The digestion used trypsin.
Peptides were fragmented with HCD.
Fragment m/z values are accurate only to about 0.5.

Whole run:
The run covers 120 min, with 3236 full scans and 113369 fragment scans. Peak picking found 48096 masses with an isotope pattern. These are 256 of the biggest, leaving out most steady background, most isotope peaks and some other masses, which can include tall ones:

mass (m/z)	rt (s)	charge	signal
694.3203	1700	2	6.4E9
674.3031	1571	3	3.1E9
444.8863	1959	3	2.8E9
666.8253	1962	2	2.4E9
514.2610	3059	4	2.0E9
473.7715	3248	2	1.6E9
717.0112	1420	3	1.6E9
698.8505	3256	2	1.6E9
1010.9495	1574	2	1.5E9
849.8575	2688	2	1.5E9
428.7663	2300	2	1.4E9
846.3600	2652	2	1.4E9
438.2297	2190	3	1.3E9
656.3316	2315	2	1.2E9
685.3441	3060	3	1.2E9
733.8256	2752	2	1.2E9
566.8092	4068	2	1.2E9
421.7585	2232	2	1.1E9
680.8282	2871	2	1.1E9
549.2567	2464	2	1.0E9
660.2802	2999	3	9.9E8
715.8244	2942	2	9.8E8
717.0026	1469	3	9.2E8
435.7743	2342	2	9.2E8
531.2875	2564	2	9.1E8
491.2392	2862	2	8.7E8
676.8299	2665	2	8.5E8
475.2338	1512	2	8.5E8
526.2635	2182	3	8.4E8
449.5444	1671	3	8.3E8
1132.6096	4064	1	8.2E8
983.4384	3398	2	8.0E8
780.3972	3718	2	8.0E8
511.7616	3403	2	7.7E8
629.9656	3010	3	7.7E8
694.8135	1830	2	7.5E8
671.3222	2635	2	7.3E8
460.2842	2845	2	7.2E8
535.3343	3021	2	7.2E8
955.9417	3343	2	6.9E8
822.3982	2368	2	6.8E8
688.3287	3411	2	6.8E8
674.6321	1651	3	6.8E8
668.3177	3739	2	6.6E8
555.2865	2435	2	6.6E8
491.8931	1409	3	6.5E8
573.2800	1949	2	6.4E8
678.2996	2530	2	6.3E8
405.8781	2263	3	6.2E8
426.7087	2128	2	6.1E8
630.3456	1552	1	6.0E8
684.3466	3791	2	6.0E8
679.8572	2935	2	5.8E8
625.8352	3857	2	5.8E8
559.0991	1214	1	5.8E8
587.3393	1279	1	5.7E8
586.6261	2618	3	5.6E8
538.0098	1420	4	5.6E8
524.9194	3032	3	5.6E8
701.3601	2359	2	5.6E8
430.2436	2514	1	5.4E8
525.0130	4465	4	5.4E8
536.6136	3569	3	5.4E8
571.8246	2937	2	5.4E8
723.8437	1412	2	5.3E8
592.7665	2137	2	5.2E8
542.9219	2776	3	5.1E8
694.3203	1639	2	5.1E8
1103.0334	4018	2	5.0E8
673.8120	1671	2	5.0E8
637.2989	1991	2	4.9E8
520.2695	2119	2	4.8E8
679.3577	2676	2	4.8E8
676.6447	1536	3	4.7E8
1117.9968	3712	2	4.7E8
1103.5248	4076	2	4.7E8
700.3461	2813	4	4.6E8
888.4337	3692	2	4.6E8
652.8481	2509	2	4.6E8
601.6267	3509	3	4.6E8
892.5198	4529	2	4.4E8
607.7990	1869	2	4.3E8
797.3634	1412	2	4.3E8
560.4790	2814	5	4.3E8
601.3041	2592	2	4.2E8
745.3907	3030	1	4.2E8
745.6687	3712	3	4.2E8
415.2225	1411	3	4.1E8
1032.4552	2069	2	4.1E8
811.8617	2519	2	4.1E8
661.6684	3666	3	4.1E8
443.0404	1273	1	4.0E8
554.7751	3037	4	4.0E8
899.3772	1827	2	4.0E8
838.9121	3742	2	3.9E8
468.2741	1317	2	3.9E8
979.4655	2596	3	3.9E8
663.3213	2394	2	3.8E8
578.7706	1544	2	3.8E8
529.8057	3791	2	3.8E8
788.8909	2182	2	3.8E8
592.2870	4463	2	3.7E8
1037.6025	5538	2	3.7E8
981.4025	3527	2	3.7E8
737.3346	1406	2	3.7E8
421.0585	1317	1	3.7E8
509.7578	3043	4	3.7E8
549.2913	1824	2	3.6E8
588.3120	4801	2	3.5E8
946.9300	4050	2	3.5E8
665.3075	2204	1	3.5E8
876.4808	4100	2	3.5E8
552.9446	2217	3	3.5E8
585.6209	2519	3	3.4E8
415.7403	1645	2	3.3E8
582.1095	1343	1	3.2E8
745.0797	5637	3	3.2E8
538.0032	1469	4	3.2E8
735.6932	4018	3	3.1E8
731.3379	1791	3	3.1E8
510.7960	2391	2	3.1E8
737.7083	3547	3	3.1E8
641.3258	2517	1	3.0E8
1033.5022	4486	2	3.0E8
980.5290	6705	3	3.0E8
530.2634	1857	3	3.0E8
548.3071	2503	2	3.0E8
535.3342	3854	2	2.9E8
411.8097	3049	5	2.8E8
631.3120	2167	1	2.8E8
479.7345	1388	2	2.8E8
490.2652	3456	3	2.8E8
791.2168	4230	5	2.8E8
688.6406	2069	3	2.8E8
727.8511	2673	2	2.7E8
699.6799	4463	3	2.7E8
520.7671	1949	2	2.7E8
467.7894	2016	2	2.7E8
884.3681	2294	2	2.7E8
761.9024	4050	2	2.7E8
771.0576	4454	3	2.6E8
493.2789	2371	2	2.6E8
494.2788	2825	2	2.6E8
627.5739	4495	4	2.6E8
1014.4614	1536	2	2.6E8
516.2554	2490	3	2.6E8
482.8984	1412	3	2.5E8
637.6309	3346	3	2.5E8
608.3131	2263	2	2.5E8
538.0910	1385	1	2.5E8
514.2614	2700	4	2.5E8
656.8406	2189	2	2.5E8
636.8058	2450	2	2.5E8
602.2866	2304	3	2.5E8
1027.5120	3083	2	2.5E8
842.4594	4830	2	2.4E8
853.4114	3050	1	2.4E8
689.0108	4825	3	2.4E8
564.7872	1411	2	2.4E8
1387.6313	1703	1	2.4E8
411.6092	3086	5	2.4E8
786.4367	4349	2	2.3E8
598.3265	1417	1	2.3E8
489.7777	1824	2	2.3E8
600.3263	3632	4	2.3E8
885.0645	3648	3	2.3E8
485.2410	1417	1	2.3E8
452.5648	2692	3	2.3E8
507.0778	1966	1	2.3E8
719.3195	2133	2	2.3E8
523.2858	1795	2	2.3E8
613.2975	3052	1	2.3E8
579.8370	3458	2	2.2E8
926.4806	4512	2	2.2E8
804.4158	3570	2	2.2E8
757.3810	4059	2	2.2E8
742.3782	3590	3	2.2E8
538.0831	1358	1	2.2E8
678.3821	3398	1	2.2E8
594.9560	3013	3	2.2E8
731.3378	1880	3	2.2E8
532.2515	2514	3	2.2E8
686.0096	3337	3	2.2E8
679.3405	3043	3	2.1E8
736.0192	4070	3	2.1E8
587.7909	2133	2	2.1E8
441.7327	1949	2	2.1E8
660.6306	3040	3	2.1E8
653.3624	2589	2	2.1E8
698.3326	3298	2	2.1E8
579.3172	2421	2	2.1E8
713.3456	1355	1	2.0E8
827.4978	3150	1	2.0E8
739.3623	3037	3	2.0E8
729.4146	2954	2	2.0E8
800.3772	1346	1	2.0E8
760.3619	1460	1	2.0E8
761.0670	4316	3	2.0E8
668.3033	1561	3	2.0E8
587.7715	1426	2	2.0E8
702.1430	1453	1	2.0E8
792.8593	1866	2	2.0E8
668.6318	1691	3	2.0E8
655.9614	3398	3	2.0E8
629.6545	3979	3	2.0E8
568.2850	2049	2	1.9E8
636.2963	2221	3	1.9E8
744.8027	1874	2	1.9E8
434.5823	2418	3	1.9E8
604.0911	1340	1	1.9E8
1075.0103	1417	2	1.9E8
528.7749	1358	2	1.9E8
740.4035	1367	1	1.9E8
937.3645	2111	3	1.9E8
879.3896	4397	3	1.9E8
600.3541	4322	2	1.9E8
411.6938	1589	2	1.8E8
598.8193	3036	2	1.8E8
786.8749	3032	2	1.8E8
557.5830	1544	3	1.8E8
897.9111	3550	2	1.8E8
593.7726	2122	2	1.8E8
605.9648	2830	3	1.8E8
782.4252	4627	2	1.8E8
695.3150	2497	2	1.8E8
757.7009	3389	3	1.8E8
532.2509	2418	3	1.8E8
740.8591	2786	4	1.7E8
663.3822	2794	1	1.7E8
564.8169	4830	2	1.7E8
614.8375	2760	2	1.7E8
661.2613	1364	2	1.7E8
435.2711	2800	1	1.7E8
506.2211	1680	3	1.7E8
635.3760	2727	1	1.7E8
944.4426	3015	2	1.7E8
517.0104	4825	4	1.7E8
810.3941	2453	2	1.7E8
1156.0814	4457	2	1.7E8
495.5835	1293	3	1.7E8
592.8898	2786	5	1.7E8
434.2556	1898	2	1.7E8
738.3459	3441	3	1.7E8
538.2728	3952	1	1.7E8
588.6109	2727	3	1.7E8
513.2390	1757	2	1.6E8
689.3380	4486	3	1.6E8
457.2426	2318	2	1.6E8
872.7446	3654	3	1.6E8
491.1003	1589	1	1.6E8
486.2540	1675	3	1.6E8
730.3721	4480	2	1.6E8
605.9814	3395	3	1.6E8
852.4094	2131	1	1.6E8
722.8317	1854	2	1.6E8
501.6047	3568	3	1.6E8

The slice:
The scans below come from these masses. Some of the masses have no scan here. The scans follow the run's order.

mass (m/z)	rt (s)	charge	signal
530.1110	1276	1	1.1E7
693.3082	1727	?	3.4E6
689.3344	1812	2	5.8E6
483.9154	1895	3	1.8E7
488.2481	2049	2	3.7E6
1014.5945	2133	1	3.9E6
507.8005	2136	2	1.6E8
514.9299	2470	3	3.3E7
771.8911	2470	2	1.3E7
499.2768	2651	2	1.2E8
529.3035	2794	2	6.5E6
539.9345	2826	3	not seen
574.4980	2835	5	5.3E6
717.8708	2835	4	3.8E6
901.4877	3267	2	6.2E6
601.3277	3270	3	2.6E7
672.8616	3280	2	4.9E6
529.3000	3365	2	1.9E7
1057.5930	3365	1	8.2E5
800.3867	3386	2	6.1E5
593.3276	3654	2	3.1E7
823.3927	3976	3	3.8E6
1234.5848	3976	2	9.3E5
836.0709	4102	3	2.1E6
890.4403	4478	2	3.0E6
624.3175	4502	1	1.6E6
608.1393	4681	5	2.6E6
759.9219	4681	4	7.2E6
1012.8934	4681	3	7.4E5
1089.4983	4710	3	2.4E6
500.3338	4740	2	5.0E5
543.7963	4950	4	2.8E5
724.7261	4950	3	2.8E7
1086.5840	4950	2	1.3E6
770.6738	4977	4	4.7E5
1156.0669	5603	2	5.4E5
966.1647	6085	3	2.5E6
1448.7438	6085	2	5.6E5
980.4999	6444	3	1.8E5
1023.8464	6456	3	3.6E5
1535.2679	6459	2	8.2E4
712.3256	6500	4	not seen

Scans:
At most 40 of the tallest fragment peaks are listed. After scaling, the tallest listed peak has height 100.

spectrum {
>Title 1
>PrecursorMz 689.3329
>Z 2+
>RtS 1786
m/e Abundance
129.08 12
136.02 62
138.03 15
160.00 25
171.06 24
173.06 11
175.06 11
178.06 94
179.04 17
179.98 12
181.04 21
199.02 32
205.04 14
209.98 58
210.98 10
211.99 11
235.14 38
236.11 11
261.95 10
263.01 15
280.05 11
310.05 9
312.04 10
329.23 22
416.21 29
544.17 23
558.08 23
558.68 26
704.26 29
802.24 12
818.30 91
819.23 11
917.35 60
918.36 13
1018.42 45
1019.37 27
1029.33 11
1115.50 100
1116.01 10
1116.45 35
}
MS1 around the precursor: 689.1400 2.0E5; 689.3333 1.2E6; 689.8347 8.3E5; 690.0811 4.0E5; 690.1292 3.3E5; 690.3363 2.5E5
Assigned peaks: 175.06 y1 | 329.23 y3 | 416.21 y4 | 544.17 y5 | 704.26 y6 | 818.30 y7 | 917.35 y8 | 1018.42 y9 | 1115.50 y10 | 558.68 y10^2 | 263.01 b2 | 312.04 y3-NH3 | 235.14 a2 | 136.02 immonium Y | 819.23 y7 M+1 | 918.36 y8 M+1 | 1019.37 y9 M+1
ID: VYPTVNC(+57.02)QSPGR
ID confidence: firm, 99%

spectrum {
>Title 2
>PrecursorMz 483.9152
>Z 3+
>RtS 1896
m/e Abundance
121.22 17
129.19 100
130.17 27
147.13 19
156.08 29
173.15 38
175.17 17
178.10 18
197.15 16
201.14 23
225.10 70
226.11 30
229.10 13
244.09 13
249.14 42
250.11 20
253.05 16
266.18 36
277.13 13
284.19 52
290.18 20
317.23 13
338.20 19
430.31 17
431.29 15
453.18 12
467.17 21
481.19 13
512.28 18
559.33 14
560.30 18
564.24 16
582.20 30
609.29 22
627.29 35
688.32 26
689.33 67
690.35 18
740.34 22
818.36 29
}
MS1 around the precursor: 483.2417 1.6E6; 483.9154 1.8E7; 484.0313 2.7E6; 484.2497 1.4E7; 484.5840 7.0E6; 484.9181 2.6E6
Assigned peaks: 147.13 y1 | 284.19 y2 | 512.28 y4 | 627.29 y5 | 740.34 y6 | 290.18 y7^3 | 225.10 b2 | 338.20 b3 | 467.17 b4 | 582.20 b5 | 129.19 y1-H2O | 266.18 y2-H2O | 609.29 y5-H2O | 564.24 b5-H2O | 197.15 a2
ID: HSLEDKLDLDHK
ID confidence: firm, 99%

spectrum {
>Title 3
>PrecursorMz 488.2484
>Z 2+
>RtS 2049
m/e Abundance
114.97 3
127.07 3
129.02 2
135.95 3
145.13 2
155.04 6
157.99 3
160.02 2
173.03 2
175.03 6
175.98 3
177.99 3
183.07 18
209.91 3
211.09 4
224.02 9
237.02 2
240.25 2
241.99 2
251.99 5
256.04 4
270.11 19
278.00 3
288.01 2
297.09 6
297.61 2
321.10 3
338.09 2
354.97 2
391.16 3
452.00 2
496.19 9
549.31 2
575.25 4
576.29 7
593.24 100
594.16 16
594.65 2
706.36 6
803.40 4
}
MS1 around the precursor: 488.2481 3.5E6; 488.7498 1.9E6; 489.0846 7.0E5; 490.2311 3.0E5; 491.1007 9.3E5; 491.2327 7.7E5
Assigned peaks: 175.03 y1 | 338.09 y2 | 496.19 y4 | 593.24 y5 | 297.09 y5^2 | 706.36 y6 | 803.40 y7 | 173.03 b2 | 270.11 b3 | 157.99 y1-NH3 | 321.10 y2-NH3 | 575.25 y5-H2O | 576.29 y5-NH3 | 155.04 b2-H2O | 251.99 b3-H2O | 145.13 a2 | 135.95 immonium Y | 594.16 y5 M+1
ID: DGPLPGTYR
ID confidence: firm, 99%

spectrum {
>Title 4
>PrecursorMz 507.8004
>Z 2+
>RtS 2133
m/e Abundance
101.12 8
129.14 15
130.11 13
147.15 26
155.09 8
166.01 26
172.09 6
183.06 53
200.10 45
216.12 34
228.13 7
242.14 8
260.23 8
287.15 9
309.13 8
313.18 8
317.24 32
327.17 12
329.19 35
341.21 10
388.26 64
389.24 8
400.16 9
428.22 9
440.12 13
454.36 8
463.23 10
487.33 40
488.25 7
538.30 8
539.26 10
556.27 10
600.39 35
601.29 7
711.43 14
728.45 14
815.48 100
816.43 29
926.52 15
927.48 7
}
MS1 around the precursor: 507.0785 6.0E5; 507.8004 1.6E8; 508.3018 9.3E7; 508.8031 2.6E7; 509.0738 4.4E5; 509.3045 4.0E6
Assigned peaks: 147.15 y1 | 260.23 y2 | 317.24 y3 | 388.26 y4 | 487.33 y5 | 600.39 y6 | 728.45 y7 | 815.48 y8 | 200.10 b2 | 287.15 b3 | 129.14 y1-H2O | 242.14 y2-H2O | 711.43 y7-NH3 | 926.52 y9-NH3 | 183.06 b2-NH3 | 172.09 a2 | 389.24 y4 M+1 | 488.25 y5 M+1 | 601.29 y6 M+1 | 816.43 y8 M+1 | 927.48 y9-NH3 M+1
ID: AQSQLVAGIK
ID confidence: firm, 99%

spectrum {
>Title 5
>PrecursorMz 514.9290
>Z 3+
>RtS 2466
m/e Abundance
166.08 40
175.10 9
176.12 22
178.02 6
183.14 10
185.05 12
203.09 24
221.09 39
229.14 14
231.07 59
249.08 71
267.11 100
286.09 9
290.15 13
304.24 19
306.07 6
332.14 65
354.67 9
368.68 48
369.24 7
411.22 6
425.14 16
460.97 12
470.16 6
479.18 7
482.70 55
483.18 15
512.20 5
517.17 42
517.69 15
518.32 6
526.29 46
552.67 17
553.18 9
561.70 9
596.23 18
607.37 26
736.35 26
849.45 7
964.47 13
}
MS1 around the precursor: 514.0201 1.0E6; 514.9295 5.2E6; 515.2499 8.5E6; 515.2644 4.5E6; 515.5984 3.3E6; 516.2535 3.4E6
Assigned peaks: 470.16 b4 | 607.37 b5 | 304.24 b5^2 | 736.35 b6 | 368.68 b6^2 | 849.45 b7 | 425.14 b7^2 | 964.47 b8 | 482.70 b8^2 | 526.29 b9^2 | 561.70 b10^2 | 229.14 y2-H2O | 517.17 b9-H2O^2 | 552.67 b10-H2O^2 | 596.23 b11-H2O^2
ID: IRISHELDSASSEV
ID confidence: firm, 99%

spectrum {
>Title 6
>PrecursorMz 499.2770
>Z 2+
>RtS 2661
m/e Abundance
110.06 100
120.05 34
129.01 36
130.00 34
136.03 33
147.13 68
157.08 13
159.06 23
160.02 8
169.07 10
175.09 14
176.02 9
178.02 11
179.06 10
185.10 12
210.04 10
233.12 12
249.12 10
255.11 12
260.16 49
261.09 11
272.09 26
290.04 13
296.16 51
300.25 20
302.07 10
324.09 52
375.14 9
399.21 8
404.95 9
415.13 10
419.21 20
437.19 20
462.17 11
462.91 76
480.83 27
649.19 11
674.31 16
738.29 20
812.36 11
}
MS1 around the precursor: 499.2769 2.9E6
Assigned peaks: 147.13 y1 | 260.16 y2 | 375.14 y3 | 462.17 y4 | 674.31 y6 | 324.09 b2 | 437.19 b3 | 738.29 b6 | 129.01 y1-H2O | 419.21 b3-H2O | 296.16 a2 | 159.06 immonium W
ID: HWLVSDIK
ID confidence: firm, 99%

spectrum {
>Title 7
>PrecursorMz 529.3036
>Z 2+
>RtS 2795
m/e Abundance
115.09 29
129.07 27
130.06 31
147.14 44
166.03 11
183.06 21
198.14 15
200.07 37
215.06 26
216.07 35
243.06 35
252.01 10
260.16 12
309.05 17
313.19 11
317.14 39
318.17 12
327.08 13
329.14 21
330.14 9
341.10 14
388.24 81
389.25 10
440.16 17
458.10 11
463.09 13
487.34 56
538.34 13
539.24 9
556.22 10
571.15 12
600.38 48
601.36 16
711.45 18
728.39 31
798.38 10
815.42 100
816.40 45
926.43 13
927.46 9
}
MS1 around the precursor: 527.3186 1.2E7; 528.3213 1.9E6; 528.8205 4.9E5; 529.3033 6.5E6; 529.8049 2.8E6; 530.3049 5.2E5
Against scan 4, the neutral mass is about 43.01 Da heavier. The peaks in common include scan 4's y1, y2, y3, y4, y5, y6, y7 and y8. Shifted by that mass: scan 4's b2 to 243.06, b3 to 330.14.
Assigned peaks: 147.14 y1 | 260.16 y2 | 317.14 y3 | 388.24 y4 | 487.34 y5 | 600.38 y6 | 728.39 y7 | 815.42 y8 | 115.09 b1 | 243.06 b2 | 330.14 b3 | 458.10 b4 | 571.15 b5 | 798.38 b8 | 129.07 y1-H2O | 130.06 y1-NH3 | 711.45 y7-NH3 | 313.19 b3-NH3 | 440.16 b4-H2O | 215.06 a2 | 389.25 y4 M+1 | 601.36 y6 M+1 | 816.40 y8 M+1
ID: (+43.01)-AQSQLVAGIK
ID confidence: good, 90%

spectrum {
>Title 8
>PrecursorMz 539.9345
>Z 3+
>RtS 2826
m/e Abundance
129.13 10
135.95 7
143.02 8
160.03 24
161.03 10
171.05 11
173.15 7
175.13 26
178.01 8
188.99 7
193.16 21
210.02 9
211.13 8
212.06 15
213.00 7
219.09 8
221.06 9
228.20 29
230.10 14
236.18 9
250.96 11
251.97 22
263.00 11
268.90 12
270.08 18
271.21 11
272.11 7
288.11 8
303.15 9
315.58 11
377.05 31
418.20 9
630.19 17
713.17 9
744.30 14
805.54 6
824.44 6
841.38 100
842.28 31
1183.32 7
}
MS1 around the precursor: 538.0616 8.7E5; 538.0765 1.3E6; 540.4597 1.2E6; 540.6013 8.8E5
Assigned peaks: 303.15 y2 | 418.20 y3 | 630.19 y5 | 315.58 y5^2 | 744.30 y6 | 841.38 y7 | 188.99 b2 | 288.11 b3 | 129.13 y1-H2O | 824.44 y7-NH3 | 171.05 b2-H2O | 270.08 b3-H2O | 842.28 y7 M+1
ID: STVFDNLPNPDDRK
ID confidence: firm, 99%

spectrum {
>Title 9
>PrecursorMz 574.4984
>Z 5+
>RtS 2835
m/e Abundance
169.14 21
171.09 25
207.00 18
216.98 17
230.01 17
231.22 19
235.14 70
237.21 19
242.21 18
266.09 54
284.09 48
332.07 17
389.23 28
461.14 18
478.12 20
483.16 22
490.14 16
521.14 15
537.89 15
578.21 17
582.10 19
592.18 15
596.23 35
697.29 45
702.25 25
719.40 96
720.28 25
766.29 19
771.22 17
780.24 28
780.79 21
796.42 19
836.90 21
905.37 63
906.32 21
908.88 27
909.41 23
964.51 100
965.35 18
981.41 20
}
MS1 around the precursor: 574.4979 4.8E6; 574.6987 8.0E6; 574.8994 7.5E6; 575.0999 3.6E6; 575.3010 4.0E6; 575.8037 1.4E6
Assigned peaks: 284.09 y2 | 697.29 y6 | 796.42 y7 | 964.51 y9 | 780.24 y14^2 | 836.90 y15^2 | 908.88 y17^2 | 242.21 b2 | 389.23 b3 | 490.14 b4 | 719.40 b6 | 905.37 b8 | 266.09 y2-H2O | 702.25 b6-NH3 | 720.28 b6 M+1 | 906.32 b8 M+1 | 965.35 y9 M+1
ID: KIFTNDADFSGITNDHKPAVSQVVHK
ID confidence: good, 90%

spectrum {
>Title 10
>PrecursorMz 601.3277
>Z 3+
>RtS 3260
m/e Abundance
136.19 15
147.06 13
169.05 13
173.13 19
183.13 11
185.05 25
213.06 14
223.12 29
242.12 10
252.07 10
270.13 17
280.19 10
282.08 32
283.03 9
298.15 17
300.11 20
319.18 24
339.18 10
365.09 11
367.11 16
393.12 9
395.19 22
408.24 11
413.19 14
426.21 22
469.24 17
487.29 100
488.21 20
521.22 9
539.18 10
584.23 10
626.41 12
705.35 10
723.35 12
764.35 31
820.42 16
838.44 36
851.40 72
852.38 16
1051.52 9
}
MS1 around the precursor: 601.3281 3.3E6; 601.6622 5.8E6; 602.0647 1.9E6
Assigned peaks: 147.06 y1 | 319.18 y3 | 487.29 y5 | 764.35 y7 | 851.40 y8 | 426.21 y8^2 | 1051.52 y10 | 213.06 b2 | 300.11 b3 | 413.19 b4 | 838.44 b8 | 469.24 y5-H2O | 282.08 b3-H2O | 395.19 b4-H2O | 185.05 a2 | 136.19 immonium Y | 488.21 y5 M+1 | 852.38 y8 M+1
ID: DPSLKPLSISYNPATAK
ID confidence: firm, 99%

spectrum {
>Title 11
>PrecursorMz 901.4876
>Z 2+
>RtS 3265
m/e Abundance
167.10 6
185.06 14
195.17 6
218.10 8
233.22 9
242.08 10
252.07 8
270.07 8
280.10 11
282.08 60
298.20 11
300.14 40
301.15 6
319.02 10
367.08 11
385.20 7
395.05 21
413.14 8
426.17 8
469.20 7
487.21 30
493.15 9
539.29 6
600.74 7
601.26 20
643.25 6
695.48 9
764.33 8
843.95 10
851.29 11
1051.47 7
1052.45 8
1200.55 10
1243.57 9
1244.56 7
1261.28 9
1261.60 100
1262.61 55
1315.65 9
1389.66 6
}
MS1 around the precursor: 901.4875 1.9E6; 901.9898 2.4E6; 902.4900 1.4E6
The same neutral mass as scan 10, at another charge and at about the same time. Recurring here: that scan's b3, b4, y3, y5, y7, y8, y8^2 and y10.
Assigned peaks: 218.10 y2 | 319.02 y3 | 487.21 y5 | 601.26 y6 | 764.33 y7 | 851.29 y8 | 426.17 y8^2 | 1051.47 y10 | 1261.60 y12 | 1389.66 y13 | 695.48 y13^2 | 843.95 y16^2 | 300.14 b3 | 413.14 b4 | 1315.65 b12 | 469.20 y5-H2O | 1243.57 y12-H2O | 195.17 b2-H2O | 282.08 b3-H2O | 395.05 b4-H2O | 185.06 a2 | 385.20 a4 | 1262.61 y12 M+1
ID: DPSLKPLSISYNPATAK
ID confidence: firm, 99%

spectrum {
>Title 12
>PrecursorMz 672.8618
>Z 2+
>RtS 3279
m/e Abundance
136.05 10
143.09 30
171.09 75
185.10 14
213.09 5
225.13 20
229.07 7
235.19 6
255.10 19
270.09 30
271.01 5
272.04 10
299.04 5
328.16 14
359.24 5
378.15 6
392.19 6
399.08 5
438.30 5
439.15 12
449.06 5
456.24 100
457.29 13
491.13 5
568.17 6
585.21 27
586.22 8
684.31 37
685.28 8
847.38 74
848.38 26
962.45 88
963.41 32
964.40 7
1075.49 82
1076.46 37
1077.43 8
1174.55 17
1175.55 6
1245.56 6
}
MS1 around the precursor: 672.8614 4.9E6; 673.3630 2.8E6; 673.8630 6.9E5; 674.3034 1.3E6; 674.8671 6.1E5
Assigned peaks: 272.04 y2 | 359.24 y3 | 456.24 y4 | 585.21 y5 | 684.31 y6 | 847.38 y7 | 962.45 y8 | 1075.49 y9 | 1174.55 y10 | 1245.56 y11 | 171.09 b2 | 270.09 b3 | 255.10 y2-NH3 | 438.30 y4-H2O | 439.15 y4-NH3 | 568.17 y5-NH3 | 143.09 a2 | 136.05 immonium Y | 457.29 y4 M+1 | 586.22 y5 M+1 | 685.28 y6 M+1 | 848.38 y7 M+1 | 963.41 y8 M+1 | 1076.46 y9 M+1 | 1175.55 y10 M+1
ID: VAVLDYVEPSPR
ID confidence: firm, 99%

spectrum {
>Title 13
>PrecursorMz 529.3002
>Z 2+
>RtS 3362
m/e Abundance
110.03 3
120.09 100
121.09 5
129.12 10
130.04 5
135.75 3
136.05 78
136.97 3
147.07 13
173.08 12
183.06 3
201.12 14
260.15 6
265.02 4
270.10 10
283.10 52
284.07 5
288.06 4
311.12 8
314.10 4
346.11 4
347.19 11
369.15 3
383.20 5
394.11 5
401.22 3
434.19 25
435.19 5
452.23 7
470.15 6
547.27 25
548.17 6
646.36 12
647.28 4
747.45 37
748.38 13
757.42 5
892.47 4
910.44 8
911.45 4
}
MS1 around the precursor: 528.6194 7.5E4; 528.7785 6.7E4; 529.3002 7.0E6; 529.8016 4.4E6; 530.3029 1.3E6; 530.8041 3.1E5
Assigned peaks: 147.07 y1 | 260.15 y2 | 347.19 y3 | 434.19 y4 | 547.27 y5 | 646.36 y6 | 747.45 y7 | 910.44 y8 | 311.12 b2 | 911.45 b8 | 129.12 y1-H2O | 892.47 y8-H2O | 394.11 b3-H2O | 283.10 a2 | 136.05 immonium Y | 435.19 y4 M+1 | 548.17 y5 M+1 | 647.28 y6 M+1 | 748.38 y7 M+1
ID: FYTVISSLK
ID confidence: firm, 99%

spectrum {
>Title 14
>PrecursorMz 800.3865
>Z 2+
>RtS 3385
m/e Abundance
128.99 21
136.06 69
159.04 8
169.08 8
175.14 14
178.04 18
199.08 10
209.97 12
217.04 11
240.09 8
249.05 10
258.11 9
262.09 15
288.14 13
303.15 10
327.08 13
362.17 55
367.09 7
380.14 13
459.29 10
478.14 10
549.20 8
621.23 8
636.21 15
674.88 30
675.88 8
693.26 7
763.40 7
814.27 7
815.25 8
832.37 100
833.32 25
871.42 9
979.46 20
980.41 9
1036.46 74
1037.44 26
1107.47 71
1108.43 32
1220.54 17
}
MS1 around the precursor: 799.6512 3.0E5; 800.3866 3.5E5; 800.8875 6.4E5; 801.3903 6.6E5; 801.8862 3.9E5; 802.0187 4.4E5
Assigned peaks: 175.14 y1 | 262.09 y2 | 478.14 y4 | 549.20 y5 | 636.21 y6 | 832.37 y8 | 979.46 y9 | 1036.46 y10 | 1107.47 y11 | 1220.54 y12 | 217.04 b2 | 380.14 b3 | 621.23 b6 | 814.27 y8-H2O | 815.25 y8-NH3 | 199.08 b2-H2O | 362.17 b3-H2O | 136.06 immonium Y | 833.32 y8 M+1 | 980.41 y9 M+1 | 1037.44 y10 M+1 | 1108.43 y11 M+1
ID: DTYIAGFPVSASESR
ID confidence: firm, 99%

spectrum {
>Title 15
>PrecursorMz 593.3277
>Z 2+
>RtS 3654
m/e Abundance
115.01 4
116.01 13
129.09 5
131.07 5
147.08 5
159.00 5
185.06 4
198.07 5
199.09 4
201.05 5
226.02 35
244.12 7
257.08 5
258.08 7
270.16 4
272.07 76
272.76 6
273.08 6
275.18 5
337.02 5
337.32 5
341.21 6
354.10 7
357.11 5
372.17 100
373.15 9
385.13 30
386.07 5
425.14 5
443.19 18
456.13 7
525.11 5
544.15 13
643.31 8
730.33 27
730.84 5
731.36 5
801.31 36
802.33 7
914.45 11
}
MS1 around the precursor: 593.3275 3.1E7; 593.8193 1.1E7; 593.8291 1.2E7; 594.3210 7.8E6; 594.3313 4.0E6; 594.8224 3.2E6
Assigned peaks: 147.08 y1 | 275.18 y2 | 372.17 y3 | 443.19 y4 | 544.15 y5 | 272.76 y5^2 | 643.31 y6 | 730.33 y7 | 801.31 y8 | 914.45 y9 | 159.00 b1 | 272.07 b2 | 385.13 b3 | 456.13 b4 | 129.09 y1-H2O | 257.08 y2-H2O | 258.08 y2-NH3 | 354.10 y3-H2O | 425.14 y4-H2O | 525.11 b5-H2O | 131.07 a1 | 244.12 a2 | 357.11 a3 | 373.15 y3 M+1 | 386.07 b3 M+1 | 802.33 y8 M+1
ID: (+43.01)-DLLASVTAPQK
ID confidence: good, 85%

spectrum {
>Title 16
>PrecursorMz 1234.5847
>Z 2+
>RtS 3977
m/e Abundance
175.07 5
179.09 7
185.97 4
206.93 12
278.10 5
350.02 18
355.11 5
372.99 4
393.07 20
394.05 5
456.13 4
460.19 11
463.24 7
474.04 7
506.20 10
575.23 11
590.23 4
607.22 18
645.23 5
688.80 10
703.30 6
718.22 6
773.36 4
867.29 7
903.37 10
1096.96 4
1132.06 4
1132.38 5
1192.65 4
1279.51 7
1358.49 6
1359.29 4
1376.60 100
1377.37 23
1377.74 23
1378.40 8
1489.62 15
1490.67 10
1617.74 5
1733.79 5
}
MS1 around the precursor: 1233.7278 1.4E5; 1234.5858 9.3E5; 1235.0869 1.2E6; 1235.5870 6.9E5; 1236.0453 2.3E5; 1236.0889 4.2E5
Assigned peaks: 175.07 y1 | 460.19 y4 | 575.23 y5 | 703.30 y6 | 903.37 y8 | 1192.65 y10 | 1279.51 y11 | 1376.60 y12 | 688.80 y12^2 | 1489.62 y13 | 1617.74 y14 | 206.93 b1 | 278.10 b2 | 393.07 b3 | 506.20 b4 | 607.22 b5 | 1358.49 y12-H2O | 590.23 b5-NH3 | 718.22 b6-H2O | 179.09 a1 | 394.05 b3 M+1 | 1359.29 y12-H2O M+1 | 1490.67 y13 M+1
ID: (+43.01)-YADLTEDQLPSC(+57.02)ESLKDTIAR
ID confidence: good, 90%

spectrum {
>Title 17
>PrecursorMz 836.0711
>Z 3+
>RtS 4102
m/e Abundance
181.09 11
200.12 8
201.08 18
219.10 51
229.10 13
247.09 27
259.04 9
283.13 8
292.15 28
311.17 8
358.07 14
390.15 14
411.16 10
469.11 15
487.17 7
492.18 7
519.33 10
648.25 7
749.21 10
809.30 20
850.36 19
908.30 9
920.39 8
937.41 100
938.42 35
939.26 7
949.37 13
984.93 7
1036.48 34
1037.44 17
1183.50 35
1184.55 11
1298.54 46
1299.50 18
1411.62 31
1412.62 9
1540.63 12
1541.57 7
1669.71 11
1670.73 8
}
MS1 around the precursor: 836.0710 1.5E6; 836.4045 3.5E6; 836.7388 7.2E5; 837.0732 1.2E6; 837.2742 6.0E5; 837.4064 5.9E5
Assigned peaks: 390.15 y3 | 519.33 y4 | 648.25 y5 | 749.21 y6 | 850.36 y7 | 937.41 y8 | 469.11 y8^2 | 1036.48 y9 | 1183.50 y10 | 1298.54 y11 | 1411.62 y12 | 1540.63 y13 | 1669.71 y14 | 984.93 y17^2 | 247.09 b2 | 920.39 y8-NH3 | 229.10 b2-H2O | 219.10 a2 | 809.30 a7 | 949.37 y16^2 or b8-NH3 | 938.42 y8 M+1 | 1037.44 y9 M+1 | 1184.55 y10 M+1 | 1299.50 y11 M+1 | 1412.62 y12 M+1 | 1541.57 y13 M+1 | 1670.73 y14 M+1
ID: VFYQAEVEELDFVSTTEESRK
ID confidence: firm, 99%

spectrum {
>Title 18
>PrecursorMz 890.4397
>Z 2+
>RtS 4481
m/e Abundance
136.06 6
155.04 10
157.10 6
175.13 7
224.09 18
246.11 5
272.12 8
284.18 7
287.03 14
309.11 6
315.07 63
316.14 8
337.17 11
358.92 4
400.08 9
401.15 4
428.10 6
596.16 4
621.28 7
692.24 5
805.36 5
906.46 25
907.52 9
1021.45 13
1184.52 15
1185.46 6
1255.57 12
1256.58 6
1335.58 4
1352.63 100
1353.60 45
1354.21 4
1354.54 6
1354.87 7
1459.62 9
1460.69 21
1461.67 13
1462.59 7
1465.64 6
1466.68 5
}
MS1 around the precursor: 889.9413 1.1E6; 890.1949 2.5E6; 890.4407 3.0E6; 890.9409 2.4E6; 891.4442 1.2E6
Assigned peaks: 175.13 y1 | 621.28 y5 | 692.24 y6 | 805.36 y7 | 906.46 y8 | 1021.45 y9 | 1184.52 y10 | 1255.57 y11 | 1352.63 y12 | 1465.64 y13 | 155.04 b2 | 315.07 b3 | 428.10 b4 | 596.16 b6 | 157.10 y1-H2O | 1335.58 y12-NH3 | 287.03 a3 | 400.08 a4 | 136.06 immonium Y | 907.52 y8 M+1 | 1185.46 y10 M+1 | 1256.58 y11 M+1 | 1353.60 y12 M+1 | 1466.68 y13 M+1
ID: PGC(+57.02)LPAYDTLAGEFIR
ID confidence: firm, 99%

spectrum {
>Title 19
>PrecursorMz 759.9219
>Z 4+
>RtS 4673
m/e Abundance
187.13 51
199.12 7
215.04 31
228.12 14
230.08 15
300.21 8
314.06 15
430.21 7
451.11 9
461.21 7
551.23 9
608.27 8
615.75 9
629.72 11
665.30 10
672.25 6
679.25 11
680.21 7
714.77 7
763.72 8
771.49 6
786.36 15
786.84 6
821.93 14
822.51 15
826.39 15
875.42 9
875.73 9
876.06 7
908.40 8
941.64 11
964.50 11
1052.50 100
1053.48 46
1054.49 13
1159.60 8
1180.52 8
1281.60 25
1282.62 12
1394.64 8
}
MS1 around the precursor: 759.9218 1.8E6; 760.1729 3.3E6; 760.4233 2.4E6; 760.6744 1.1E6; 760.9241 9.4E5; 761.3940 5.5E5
Assigned peaks: 300.21 y3 | 826.39 y7 | 1052.50 y9 | 1180.52 y10 | 1281.60 y11 | 1394.64 y12 | 875.42 y23^3 | 908.40 y24^3 | 941.64 y25^3 | 215.04 b2 | 314.06 b3 | 964.50 b9 | 551.23 b10^2 | 786.36 b14^2 | 821.93 b15^2 | 187.13 a2 | 1053.48 y9 M+1 | 1282.62 y11 M+1
ID: DVVVGQRPLHLLEDAITKPELRPC(+57.02)PAL
ID confidence: firm, 99%

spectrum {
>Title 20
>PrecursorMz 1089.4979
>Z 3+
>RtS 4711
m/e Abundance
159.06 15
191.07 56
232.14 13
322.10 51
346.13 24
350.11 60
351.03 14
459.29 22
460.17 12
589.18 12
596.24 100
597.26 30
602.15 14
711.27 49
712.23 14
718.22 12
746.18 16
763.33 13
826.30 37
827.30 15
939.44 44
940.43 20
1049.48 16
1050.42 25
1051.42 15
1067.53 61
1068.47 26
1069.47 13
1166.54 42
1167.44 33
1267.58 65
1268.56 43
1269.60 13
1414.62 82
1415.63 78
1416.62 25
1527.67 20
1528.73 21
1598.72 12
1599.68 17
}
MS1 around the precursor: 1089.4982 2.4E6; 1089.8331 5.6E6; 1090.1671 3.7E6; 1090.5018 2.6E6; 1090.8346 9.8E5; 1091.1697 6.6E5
Assigned peaks: 232.14 y2 | 346.13 y3 | 459.29 y4 | 596.24 y5 | 711.27 y6 | 826.30 y7 | 939.44 y8 | 1067.53 y9 | 1166.54 y10 | 1267.58 y11 | 1414.62 y12 | 1527.67 y13 | 1598.72 y14 | 350.11 b2 | 763.33 b6 | 1049.48 y9-H2O | 1050.42 y9-NH3 | 746.18 b6-NH3 | 322.10 a2 | 159.06 immonium W | 351.03 b2 M+1 | 597.26 y5 M+1 | 712.23 y6 M+1 | 827.30 y7 M+1 | 940.43 y8 M+1 | 1051.42 y9-NH3 M+1 | 1068.47 y9 M+1 | 1167.44 y10 M+1 | 1268.56 y11 M+1 | 1415.63 y12 M+1 | 1528.73 y13 M+1
ID: YWLGNEC(+57.02)SQDESGAAAIFTVQLDDHLNGR
ID confidence: firm, 99%

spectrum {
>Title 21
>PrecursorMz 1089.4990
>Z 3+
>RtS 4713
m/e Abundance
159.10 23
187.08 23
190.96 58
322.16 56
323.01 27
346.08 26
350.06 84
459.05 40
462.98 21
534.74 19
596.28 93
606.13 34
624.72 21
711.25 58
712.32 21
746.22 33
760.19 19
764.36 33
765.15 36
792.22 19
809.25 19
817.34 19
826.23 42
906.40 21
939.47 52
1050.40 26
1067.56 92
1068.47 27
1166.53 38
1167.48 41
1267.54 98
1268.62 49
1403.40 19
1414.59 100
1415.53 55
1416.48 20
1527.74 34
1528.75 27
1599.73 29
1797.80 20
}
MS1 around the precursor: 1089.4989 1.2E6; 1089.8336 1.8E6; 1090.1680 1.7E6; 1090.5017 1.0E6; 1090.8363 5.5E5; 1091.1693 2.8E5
The same precursor as scan 20 and at about the same time. The peaks in common include that scan's y6, y7, y8, y9, y10, y11, y12 and y13.
Assigned peaks: 346.08 y3 | 459.05 y4 | 596.28 y5 | 711.25 y6 | 826.23 y7 | 939.47 y8 | 1067.56 y9 | 534.74 y9^2 | 1166.53 y10 | 1267.54 y11 | 1414.59 y12 | 1527.74 y13 | 764.36 y13^2 | 1797.80 y17 | 350.06 b2 | 809.25 y7-NH3 | 1050.40 y9-NH3 | 746.22 b6-NH3 | 906.40 b7-NH3 | 322.16 a2 | 159.10 immonium W | 712.32 y6 M+1 | 1068.47 y9 M+1 | 1268.62 y11 M+1 | 1415.53 y12 M+1 | 1528.75 y13 M+1
ID: YWLGNEC(+57.02)SQDESGAAAIFTVQLDDHLNGR
ID confidence: firm, 99%

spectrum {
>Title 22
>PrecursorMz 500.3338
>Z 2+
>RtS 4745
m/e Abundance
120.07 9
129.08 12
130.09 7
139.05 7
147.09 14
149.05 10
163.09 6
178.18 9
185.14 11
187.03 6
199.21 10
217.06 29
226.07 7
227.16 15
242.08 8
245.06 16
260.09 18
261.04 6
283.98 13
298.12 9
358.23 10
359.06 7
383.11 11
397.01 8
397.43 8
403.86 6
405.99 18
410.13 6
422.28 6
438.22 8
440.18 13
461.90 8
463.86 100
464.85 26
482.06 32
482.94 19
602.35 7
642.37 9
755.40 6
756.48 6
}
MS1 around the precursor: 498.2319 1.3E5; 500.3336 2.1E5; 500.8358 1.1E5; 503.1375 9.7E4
Assigned peaks: 147.09 y1 | 260.09 y2 | 642.37 y6 | 755.40 y7 | 245.06 b2 | 358.23 b3 | 129.08 y1-H2O | 242.08 y2-H2O | 227.16 b2-H2O | 217.06 a2 | 120.07 immonium F
ID: PFLIAVVLK
ID confidence: firm, 99%

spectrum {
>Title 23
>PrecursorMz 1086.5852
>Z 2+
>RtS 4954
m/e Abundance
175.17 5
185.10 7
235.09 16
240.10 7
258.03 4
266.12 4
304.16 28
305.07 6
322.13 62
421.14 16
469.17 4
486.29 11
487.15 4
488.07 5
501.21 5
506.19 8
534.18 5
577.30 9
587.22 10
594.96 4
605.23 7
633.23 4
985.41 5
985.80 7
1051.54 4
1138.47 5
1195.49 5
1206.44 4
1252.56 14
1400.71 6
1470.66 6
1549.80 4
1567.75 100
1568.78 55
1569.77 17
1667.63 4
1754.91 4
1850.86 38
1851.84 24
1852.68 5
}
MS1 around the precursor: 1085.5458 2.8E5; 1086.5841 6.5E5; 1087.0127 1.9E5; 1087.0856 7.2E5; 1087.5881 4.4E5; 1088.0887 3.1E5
Assigned peaks: 175.17 y1 | 486.29 y4 | 633.23 y5 | 1051.54 y9 | 1138.47 y10 | 1195.49 y11 | 1252.56 y12 | 1470.66 y14 | 1567.75 y15 | 1850.86 y18 | 185.10 b2 | 322.13 b3 | 506.19 b5 | 605.23 b6 | 469.17 y4-NH3 | 1549.80 y15-H2O | 985.41 y19-H2O^2 | 304.16 b3-H2O | 488.07 b5-H2O | 587.22 b6-H2O | 577.30 a6 | 487.15 y4 M+1 | 1568.78 y15 M+1 | 1851.84 y18 M+1
ID: ALHPSVPAFGGSSFLAFPTLR
ID confidence: firm, 99%

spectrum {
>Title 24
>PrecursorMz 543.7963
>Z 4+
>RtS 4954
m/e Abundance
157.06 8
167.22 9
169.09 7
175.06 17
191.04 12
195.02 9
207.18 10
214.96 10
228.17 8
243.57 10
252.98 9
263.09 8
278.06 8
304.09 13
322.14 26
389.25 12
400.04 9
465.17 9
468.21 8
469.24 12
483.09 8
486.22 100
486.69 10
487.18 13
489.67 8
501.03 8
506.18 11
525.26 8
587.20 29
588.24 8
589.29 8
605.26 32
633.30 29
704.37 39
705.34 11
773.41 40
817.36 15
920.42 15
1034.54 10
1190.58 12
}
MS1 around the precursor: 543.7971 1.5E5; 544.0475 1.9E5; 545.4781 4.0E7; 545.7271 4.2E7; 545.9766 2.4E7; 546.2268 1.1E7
The same neutral mass as scan 23, at another charge and at about the same time. The peaks in common include that scan's b3, b5, b6, y1, y4 and y5.
Assigned peaks: 175.06 y1 | 389.25 y3 | 195.02 y3^2 | 486.22 y4 | 243.57 y4^2 | 633.30 y5 | 704.37 y6 | 817.36 y7 | 322.14 b3 | 506.18 b5 | 605.26 b6 | 773.41 b8 | 920.42 b9 | 489.67 b10^2 | 468.21 y4-H2O | 469.24 y4-NH3 | 589.29 y11-H2O^2 | 304.09 b3-H2O | 587.20 b6-H2O | 1190.58 b13-H2O | 157.06 a2 or y1-H2O | 1034.54 b11 or y9-NH3 | 588.24 b6-H2O M+1 | 705.34 y6 M+1
ID: ALHPSVPAFGGSSFLAFPTLR
ID confidence: firm, 99%

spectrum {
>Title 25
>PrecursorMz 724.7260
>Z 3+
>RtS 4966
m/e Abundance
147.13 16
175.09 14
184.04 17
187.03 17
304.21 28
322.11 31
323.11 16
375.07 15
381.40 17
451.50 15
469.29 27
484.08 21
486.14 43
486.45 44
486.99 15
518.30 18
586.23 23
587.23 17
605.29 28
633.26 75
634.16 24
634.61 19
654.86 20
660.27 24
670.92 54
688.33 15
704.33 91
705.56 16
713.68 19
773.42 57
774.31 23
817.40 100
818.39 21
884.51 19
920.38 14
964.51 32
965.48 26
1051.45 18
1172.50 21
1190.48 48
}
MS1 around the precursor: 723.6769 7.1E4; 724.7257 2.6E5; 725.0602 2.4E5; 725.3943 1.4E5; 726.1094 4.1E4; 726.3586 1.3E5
The same neutral mass as scan 24, at another charge and at about the same time. The peaks in common include that scan's b6, b8, b9, y1, y4, y5, y6 and y7.
Assigned peaks: 175.09 y1 | 486.14 y4 | 633.26 y5 | 704.33 y6 | 817.40 y7 | 964.51 y8 | 1051.45 y9 | 322.11 b3 | 605.29 b6 | 773.42 b8 | 920.38 b9 | 469.29 y4-NH3 | 304.21 b3-H2O | 1190.48 b13-H2O | 634.16 y5 M+1 | 774.31 b8 M+1 | 818.39 y7 M+1
ID: ALHPSVPAFGGSSFLAFPTLR
ID confidence: firm, 99%

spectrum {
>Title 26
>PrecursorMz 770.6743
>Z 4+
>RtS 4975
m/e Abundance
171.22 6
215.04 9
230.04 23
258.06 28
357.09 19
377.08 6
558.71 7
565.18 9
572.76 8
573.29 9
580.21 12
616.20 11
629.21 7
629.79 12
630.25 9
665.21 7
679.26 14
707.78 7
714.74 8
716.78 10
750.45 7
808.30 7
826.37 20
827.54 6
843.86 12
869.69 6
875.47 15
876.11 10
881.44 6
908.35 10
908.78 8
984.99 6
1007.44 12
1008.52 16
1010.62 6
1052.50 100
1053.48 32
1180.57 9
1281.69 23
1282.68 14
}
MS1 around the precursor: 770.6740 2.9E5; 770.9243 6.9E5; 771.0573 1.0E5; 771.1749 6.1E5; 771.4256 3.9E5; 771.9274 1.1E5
Against scan 19, the neutral mass is about 43.01 Da heavier. Shared peaks include scan 19's y7, y9, y10, y11, y23^3 and y24^3. Shifted by that mass, divided by the ion's charge: scan 19's b2 to 258.06, b3 to 357.09, b9 to 1007.44, b15^2 to 843.86.
Assigned peaks: 826.37 y7 | 1052.50 y9 | 1180.57 y10 | 1281.69 y11 | 875.47 y23^3 | 908.78 y24^3 | 258.06 b2 | 357.09 b3 | 1007.44 b9 | 573.29 b10^2 | 629.79 b11^2 | 750.45 b13^2 | 843.86 b15^2 | 230.04 a2 | 827.54 y7 M+1 | 1053.48 y9 M+1 | 1282.68 y11 M+1
ID: (+43.01)-DVVVGQRPLHLLEDAITKPELRPC(+57.02)PAL
ID confidence: fair, 80%

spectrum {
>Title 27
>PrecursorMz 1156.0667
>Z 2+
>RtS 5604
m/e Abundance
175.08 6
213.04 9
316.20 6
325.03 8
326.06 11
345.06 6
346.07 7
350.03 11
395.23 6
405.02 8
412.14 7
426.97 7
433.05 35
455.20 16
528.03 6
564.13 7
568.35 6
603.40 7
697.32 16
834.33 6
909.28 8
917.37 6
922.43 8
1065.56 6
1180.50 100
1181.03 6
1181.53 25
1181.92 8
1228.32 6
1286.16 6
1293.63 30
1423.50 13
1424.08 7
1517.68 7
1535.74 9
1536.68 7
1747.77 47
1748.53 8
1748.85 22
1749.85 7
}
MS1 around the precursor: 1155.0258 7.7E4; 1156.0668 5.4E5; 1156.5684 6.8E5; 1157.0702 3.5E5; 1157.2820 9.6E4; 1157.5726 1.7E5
Assigned peaks: 697.32 y6 | 1180.50 y10 | 1293.63 y11 | 1535.74 y13 | 1747.77 y15 | 350.03 b3 | 564.13 b5 | 1065.56 y9-H2O | 1517.68 y13-H2O | 433.05 b4-H2O | 922.43 y16-H2O^2 or y16-NH3^2 | 1536.68 y13 M+1
ID: SDFTLPDLELPSWLSTGNYR
ID confidence: good, 90%

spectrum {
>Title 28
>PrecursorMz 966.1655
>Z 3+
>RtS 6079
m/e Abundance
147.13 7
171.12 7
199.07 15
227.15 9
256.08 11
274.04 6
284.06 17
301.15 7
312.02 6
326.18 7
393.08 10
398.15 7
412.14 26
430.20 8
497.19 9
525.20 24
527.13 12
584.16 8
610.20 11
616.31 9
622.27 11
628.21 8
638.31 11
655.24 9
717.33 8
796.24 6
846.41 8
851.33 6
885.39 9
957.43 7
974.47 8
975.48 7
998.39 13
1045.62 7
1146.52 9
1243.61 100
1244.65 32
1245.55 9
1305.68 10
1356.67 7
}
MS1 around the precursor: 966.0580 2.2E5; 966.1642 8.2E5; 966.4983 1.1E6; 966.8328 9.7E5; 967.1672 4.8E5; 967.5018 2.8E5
Assigned peaks: 147.13 y1 | 430.20 y4 | 616.31 y5 | 717.33 y6 | 846.41 y7 | 974.47 y8 | 1045.62 y9 | 1146.52 y10 | 1243.61 y11 | 622.27 y11^2 | 1356.67 y12 | 274.04 b3 | 584.16 b5 | 655.24 b6 | 412.14 y4-H2O | 957.43 y8-NH3 | 199.07 b2-H2O | 256.08 b3-H2O | 885.39 b8-H2O | 998.39 b9-H2O | 393.08 a4 | 1244.65 y11 M+1
ID: DTGFYAFTLPADQIIPTAQETWLGLK
ID confidence: firm, 99%

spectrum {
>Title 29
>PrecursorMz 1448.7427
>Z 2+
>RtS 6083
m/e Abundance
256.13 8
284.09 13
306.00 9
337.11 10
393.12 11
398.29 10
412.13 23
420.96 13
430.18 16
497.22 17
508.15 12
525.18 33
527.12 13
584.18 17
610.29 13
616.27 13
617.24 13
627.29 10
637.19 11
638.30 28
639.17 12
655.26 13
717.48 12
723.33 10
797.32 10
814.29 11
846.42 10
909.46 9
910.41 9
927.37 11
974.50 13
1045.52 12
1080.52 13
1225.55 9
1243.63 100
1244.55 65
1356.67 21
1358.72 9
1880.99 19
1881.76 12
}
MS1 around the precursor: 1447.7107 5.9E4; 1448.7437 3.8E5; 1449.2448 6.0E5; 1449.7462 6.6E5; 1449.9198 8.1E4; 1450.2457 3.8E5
The same neutral mass as scan 28, in a different charge state and at about the same time. The peaks in common include scan 28's y4, y5, y6, y7, y8, y9, y11 and y12.
Assigned peaks: 430.18 y4 | 616.27 y5 | 717.48 y6 | 846.42 y7 | 974.50 y8 | 1045.52 y9 | 1243.63 y11 | 1356.67 y12 | 1880.99 y17 | 584.18 b5 | 655.26 b6 | 1225.55 y11-H2O | 256.13 b3-H2O | 637.19 b6-H2O | 393.12 a4 | 627.29 a6 | 1244.55 y11 M+1
ID: DTGFYAFTLPADQIIPTAQETWLGLK
ID confidence: good, 90%

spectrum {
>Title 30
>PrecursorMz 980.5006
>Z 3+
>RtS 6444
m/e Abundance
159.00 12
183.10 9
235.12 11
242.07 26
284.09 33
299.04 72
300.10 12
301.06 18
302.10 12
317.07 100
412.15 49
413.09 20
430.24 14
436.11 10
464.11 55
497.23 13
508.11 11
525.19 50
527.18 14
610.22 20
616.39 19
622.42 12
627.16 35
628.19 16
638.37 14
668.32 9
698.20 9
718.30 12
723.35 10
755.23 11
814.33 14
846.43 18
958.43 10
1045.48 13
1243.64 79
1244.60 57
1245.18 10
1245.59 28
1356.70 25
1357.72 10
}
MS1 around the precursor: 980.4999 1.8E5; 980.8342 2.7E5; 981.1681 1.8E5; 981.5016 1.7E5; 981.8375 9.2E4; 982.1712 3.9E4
Assigned peaks: 430.24 y4 | 616.39 y5 | 846.43 y7 | 1045.48 y9 | 1243.64 y11 | 622.42 y11^2 | 1356.70 y12 | 464.11 b4 | 627.16 b5 | 698.20 b6 | 412.15 y4-H2O | 299.04 b3-H2O | 436.11 a4 | 242.07 b2-H2O or y2-H2O | 317.07 b3 or y3 | 628.19 b5 M+1 | 1244.60 y11 M+1 | 1357.72 y12 M+1
ID: (+43.01)-DTGFYAFTLPADQIIPTAQETWLGLK
ID confidence: speculative, 35%

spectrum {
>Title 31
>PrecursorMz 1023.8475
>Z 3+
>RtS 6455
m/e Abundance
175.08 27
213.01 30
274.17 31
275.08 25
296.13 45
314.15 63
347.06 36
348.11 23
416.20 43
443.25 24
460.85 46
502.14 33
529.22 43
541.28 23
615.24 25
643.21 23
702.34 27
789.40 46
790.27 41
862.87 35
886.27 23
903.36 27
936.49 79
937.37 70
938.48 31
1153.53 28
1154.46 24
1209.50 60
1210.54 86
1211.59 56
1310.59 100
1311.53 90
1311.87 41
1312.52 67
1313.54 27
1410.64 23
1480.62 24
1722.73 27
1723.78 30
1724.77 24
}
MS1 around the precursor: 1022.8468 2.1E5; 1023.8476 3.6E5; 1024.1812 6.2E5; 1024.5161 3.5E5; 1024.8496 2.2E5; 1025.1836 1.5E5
Assigned peaks: 175.08 y1 | 274.17 y2 | 502.14 y4 | 615.24 y5 | 702.34 y6 | 789.40 y7 | 936.49 y8 | 1209.50 y11 | 1310.59 y12 | 1722.73 y16 | 347.06 b2 | 903.36 b7 | 529.22 b4-H2O | 643.21 b5-NH3 | 886.27 b7-NH3 | 1311.53 y12 M+1 | 1723.78 y16 M+1
ID: C(+57.02)WSIIENLAIFPDTVTGSEFSSLVEVR
ID confidence: good, 90%

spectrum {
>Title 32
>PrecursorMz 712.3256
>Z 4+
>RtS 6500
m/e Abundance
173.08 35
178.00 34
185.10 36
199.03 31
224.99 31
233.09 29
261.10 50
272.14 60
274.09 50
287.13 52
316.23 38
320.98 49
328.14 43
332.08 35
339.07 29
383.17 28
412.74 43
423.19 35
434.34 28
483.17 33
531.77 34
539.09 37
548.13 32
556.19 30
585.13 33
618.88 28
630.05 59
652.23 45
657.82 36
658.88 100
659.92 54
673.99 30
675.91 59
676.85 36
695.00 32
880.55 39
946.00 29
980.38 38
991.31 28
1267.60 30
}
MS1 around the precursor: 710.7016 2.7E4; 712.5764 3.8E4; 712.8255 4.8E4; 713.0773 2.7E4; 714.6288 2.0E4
Assigned peaks: nothing assigned
ID: not identified

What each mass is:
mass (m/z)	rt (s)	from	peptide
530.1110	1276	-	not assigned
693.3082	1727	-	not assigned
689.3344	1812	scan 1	VYPTVNC(+57.02)QSPGR
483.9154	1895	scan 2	HSLEDKLDLDHK
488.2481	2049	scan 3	DGPLPGTYR
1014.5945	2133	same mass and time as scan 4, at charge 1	AQSQLVAGIK
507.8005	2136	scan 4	AQSQLVAGIK
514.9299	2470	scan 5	IRISHELDSASSEV
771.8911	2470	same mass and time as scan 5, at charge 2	IRISHELDSASSEV
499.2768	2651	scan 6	HWLVSDIK
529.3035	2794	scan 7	(+43.01)-AQSQLVAGIK
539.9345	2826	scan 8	STVFDNLPNPDDRK
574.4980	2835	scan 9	KIFTNDADFSGITNDHKPAVSQVVHK
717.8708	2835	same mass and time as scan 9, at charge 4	KIFTNDADFSGITNDHKPAVSQVVHK
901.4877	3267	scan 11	DPSLKPLSISYNPATAK
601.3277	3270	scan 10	DPSLKPLSISYNPATAK
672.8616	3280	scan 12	VAVLDYVEPSPR
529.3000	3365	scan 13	FYTVISSLK
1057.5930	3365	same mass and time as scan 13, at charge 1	FYTVISSLK
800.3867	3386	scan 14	DTYIAGFPVSASESR
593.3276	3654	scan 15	(+43.01)-DLLASVTAPQK
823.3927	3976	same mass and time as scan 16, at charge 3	(+43.01)-YADLTEDQLPSC(+57.02)ESLKDTIAR
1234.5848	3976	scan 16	(+43.01)-YADLTEDQLPSC(+57.02)ESLKDTIAR
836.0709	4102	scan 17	VFYQAEVEELDFVSTTEESRK
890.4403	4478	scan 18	PGC(+57.02)LPAYDTLAGEFIR
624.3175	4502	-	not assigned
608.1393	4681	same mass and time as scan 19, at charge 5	DVVVGQRPLHLLEDAITKPELRPC(+57.02)PAL
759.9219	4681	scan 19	DVVVGQRPLHLLEDAITKPELRPC(+57.02)PAL
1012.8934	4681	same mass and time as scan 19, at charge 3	DVVVGQRPLHLLEDAITKPELRPC(+57.02)PAL
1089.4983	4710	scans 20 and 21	YWLGNEC(+57.02)SQDESGAAAIFTVQLDDHLNGR
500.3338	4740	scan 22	PFLIAVVLK
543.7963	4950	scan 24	ALHPSVPAFGGSSFLAFPTLR
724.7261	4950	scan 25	ALHPSVPAFGGSSFLAFPTLR
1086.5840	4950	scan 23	ALHPSVPAFGGSSFLAFPTLR
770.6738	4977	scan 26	(+43.01)-DVVVGQRPLHLLEDAITKPELRPC(+57.02)PAL (uncertain)
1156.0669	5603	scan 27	SDFTLPDLELPSWLSTGNYR
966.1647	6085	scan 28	DTGFYAFTLPADQIIPTAQETWLGLK
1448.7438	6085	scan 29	DTGFYAFTLPADQIIPTAQETWLGLK
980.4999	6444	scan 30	(+43.01)-DTGFYAFTLPADQIIPTAQETWLGLK (only a guess)
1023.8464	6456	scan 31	C(+57.02)WSIIENLAIFPDTVTGSEFSSLVEVR
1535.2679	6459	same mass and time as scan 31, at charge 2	C(+57.02)WSIIENLAIFPDTVTGSEFSSLVEVR
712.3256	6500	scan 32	not assigned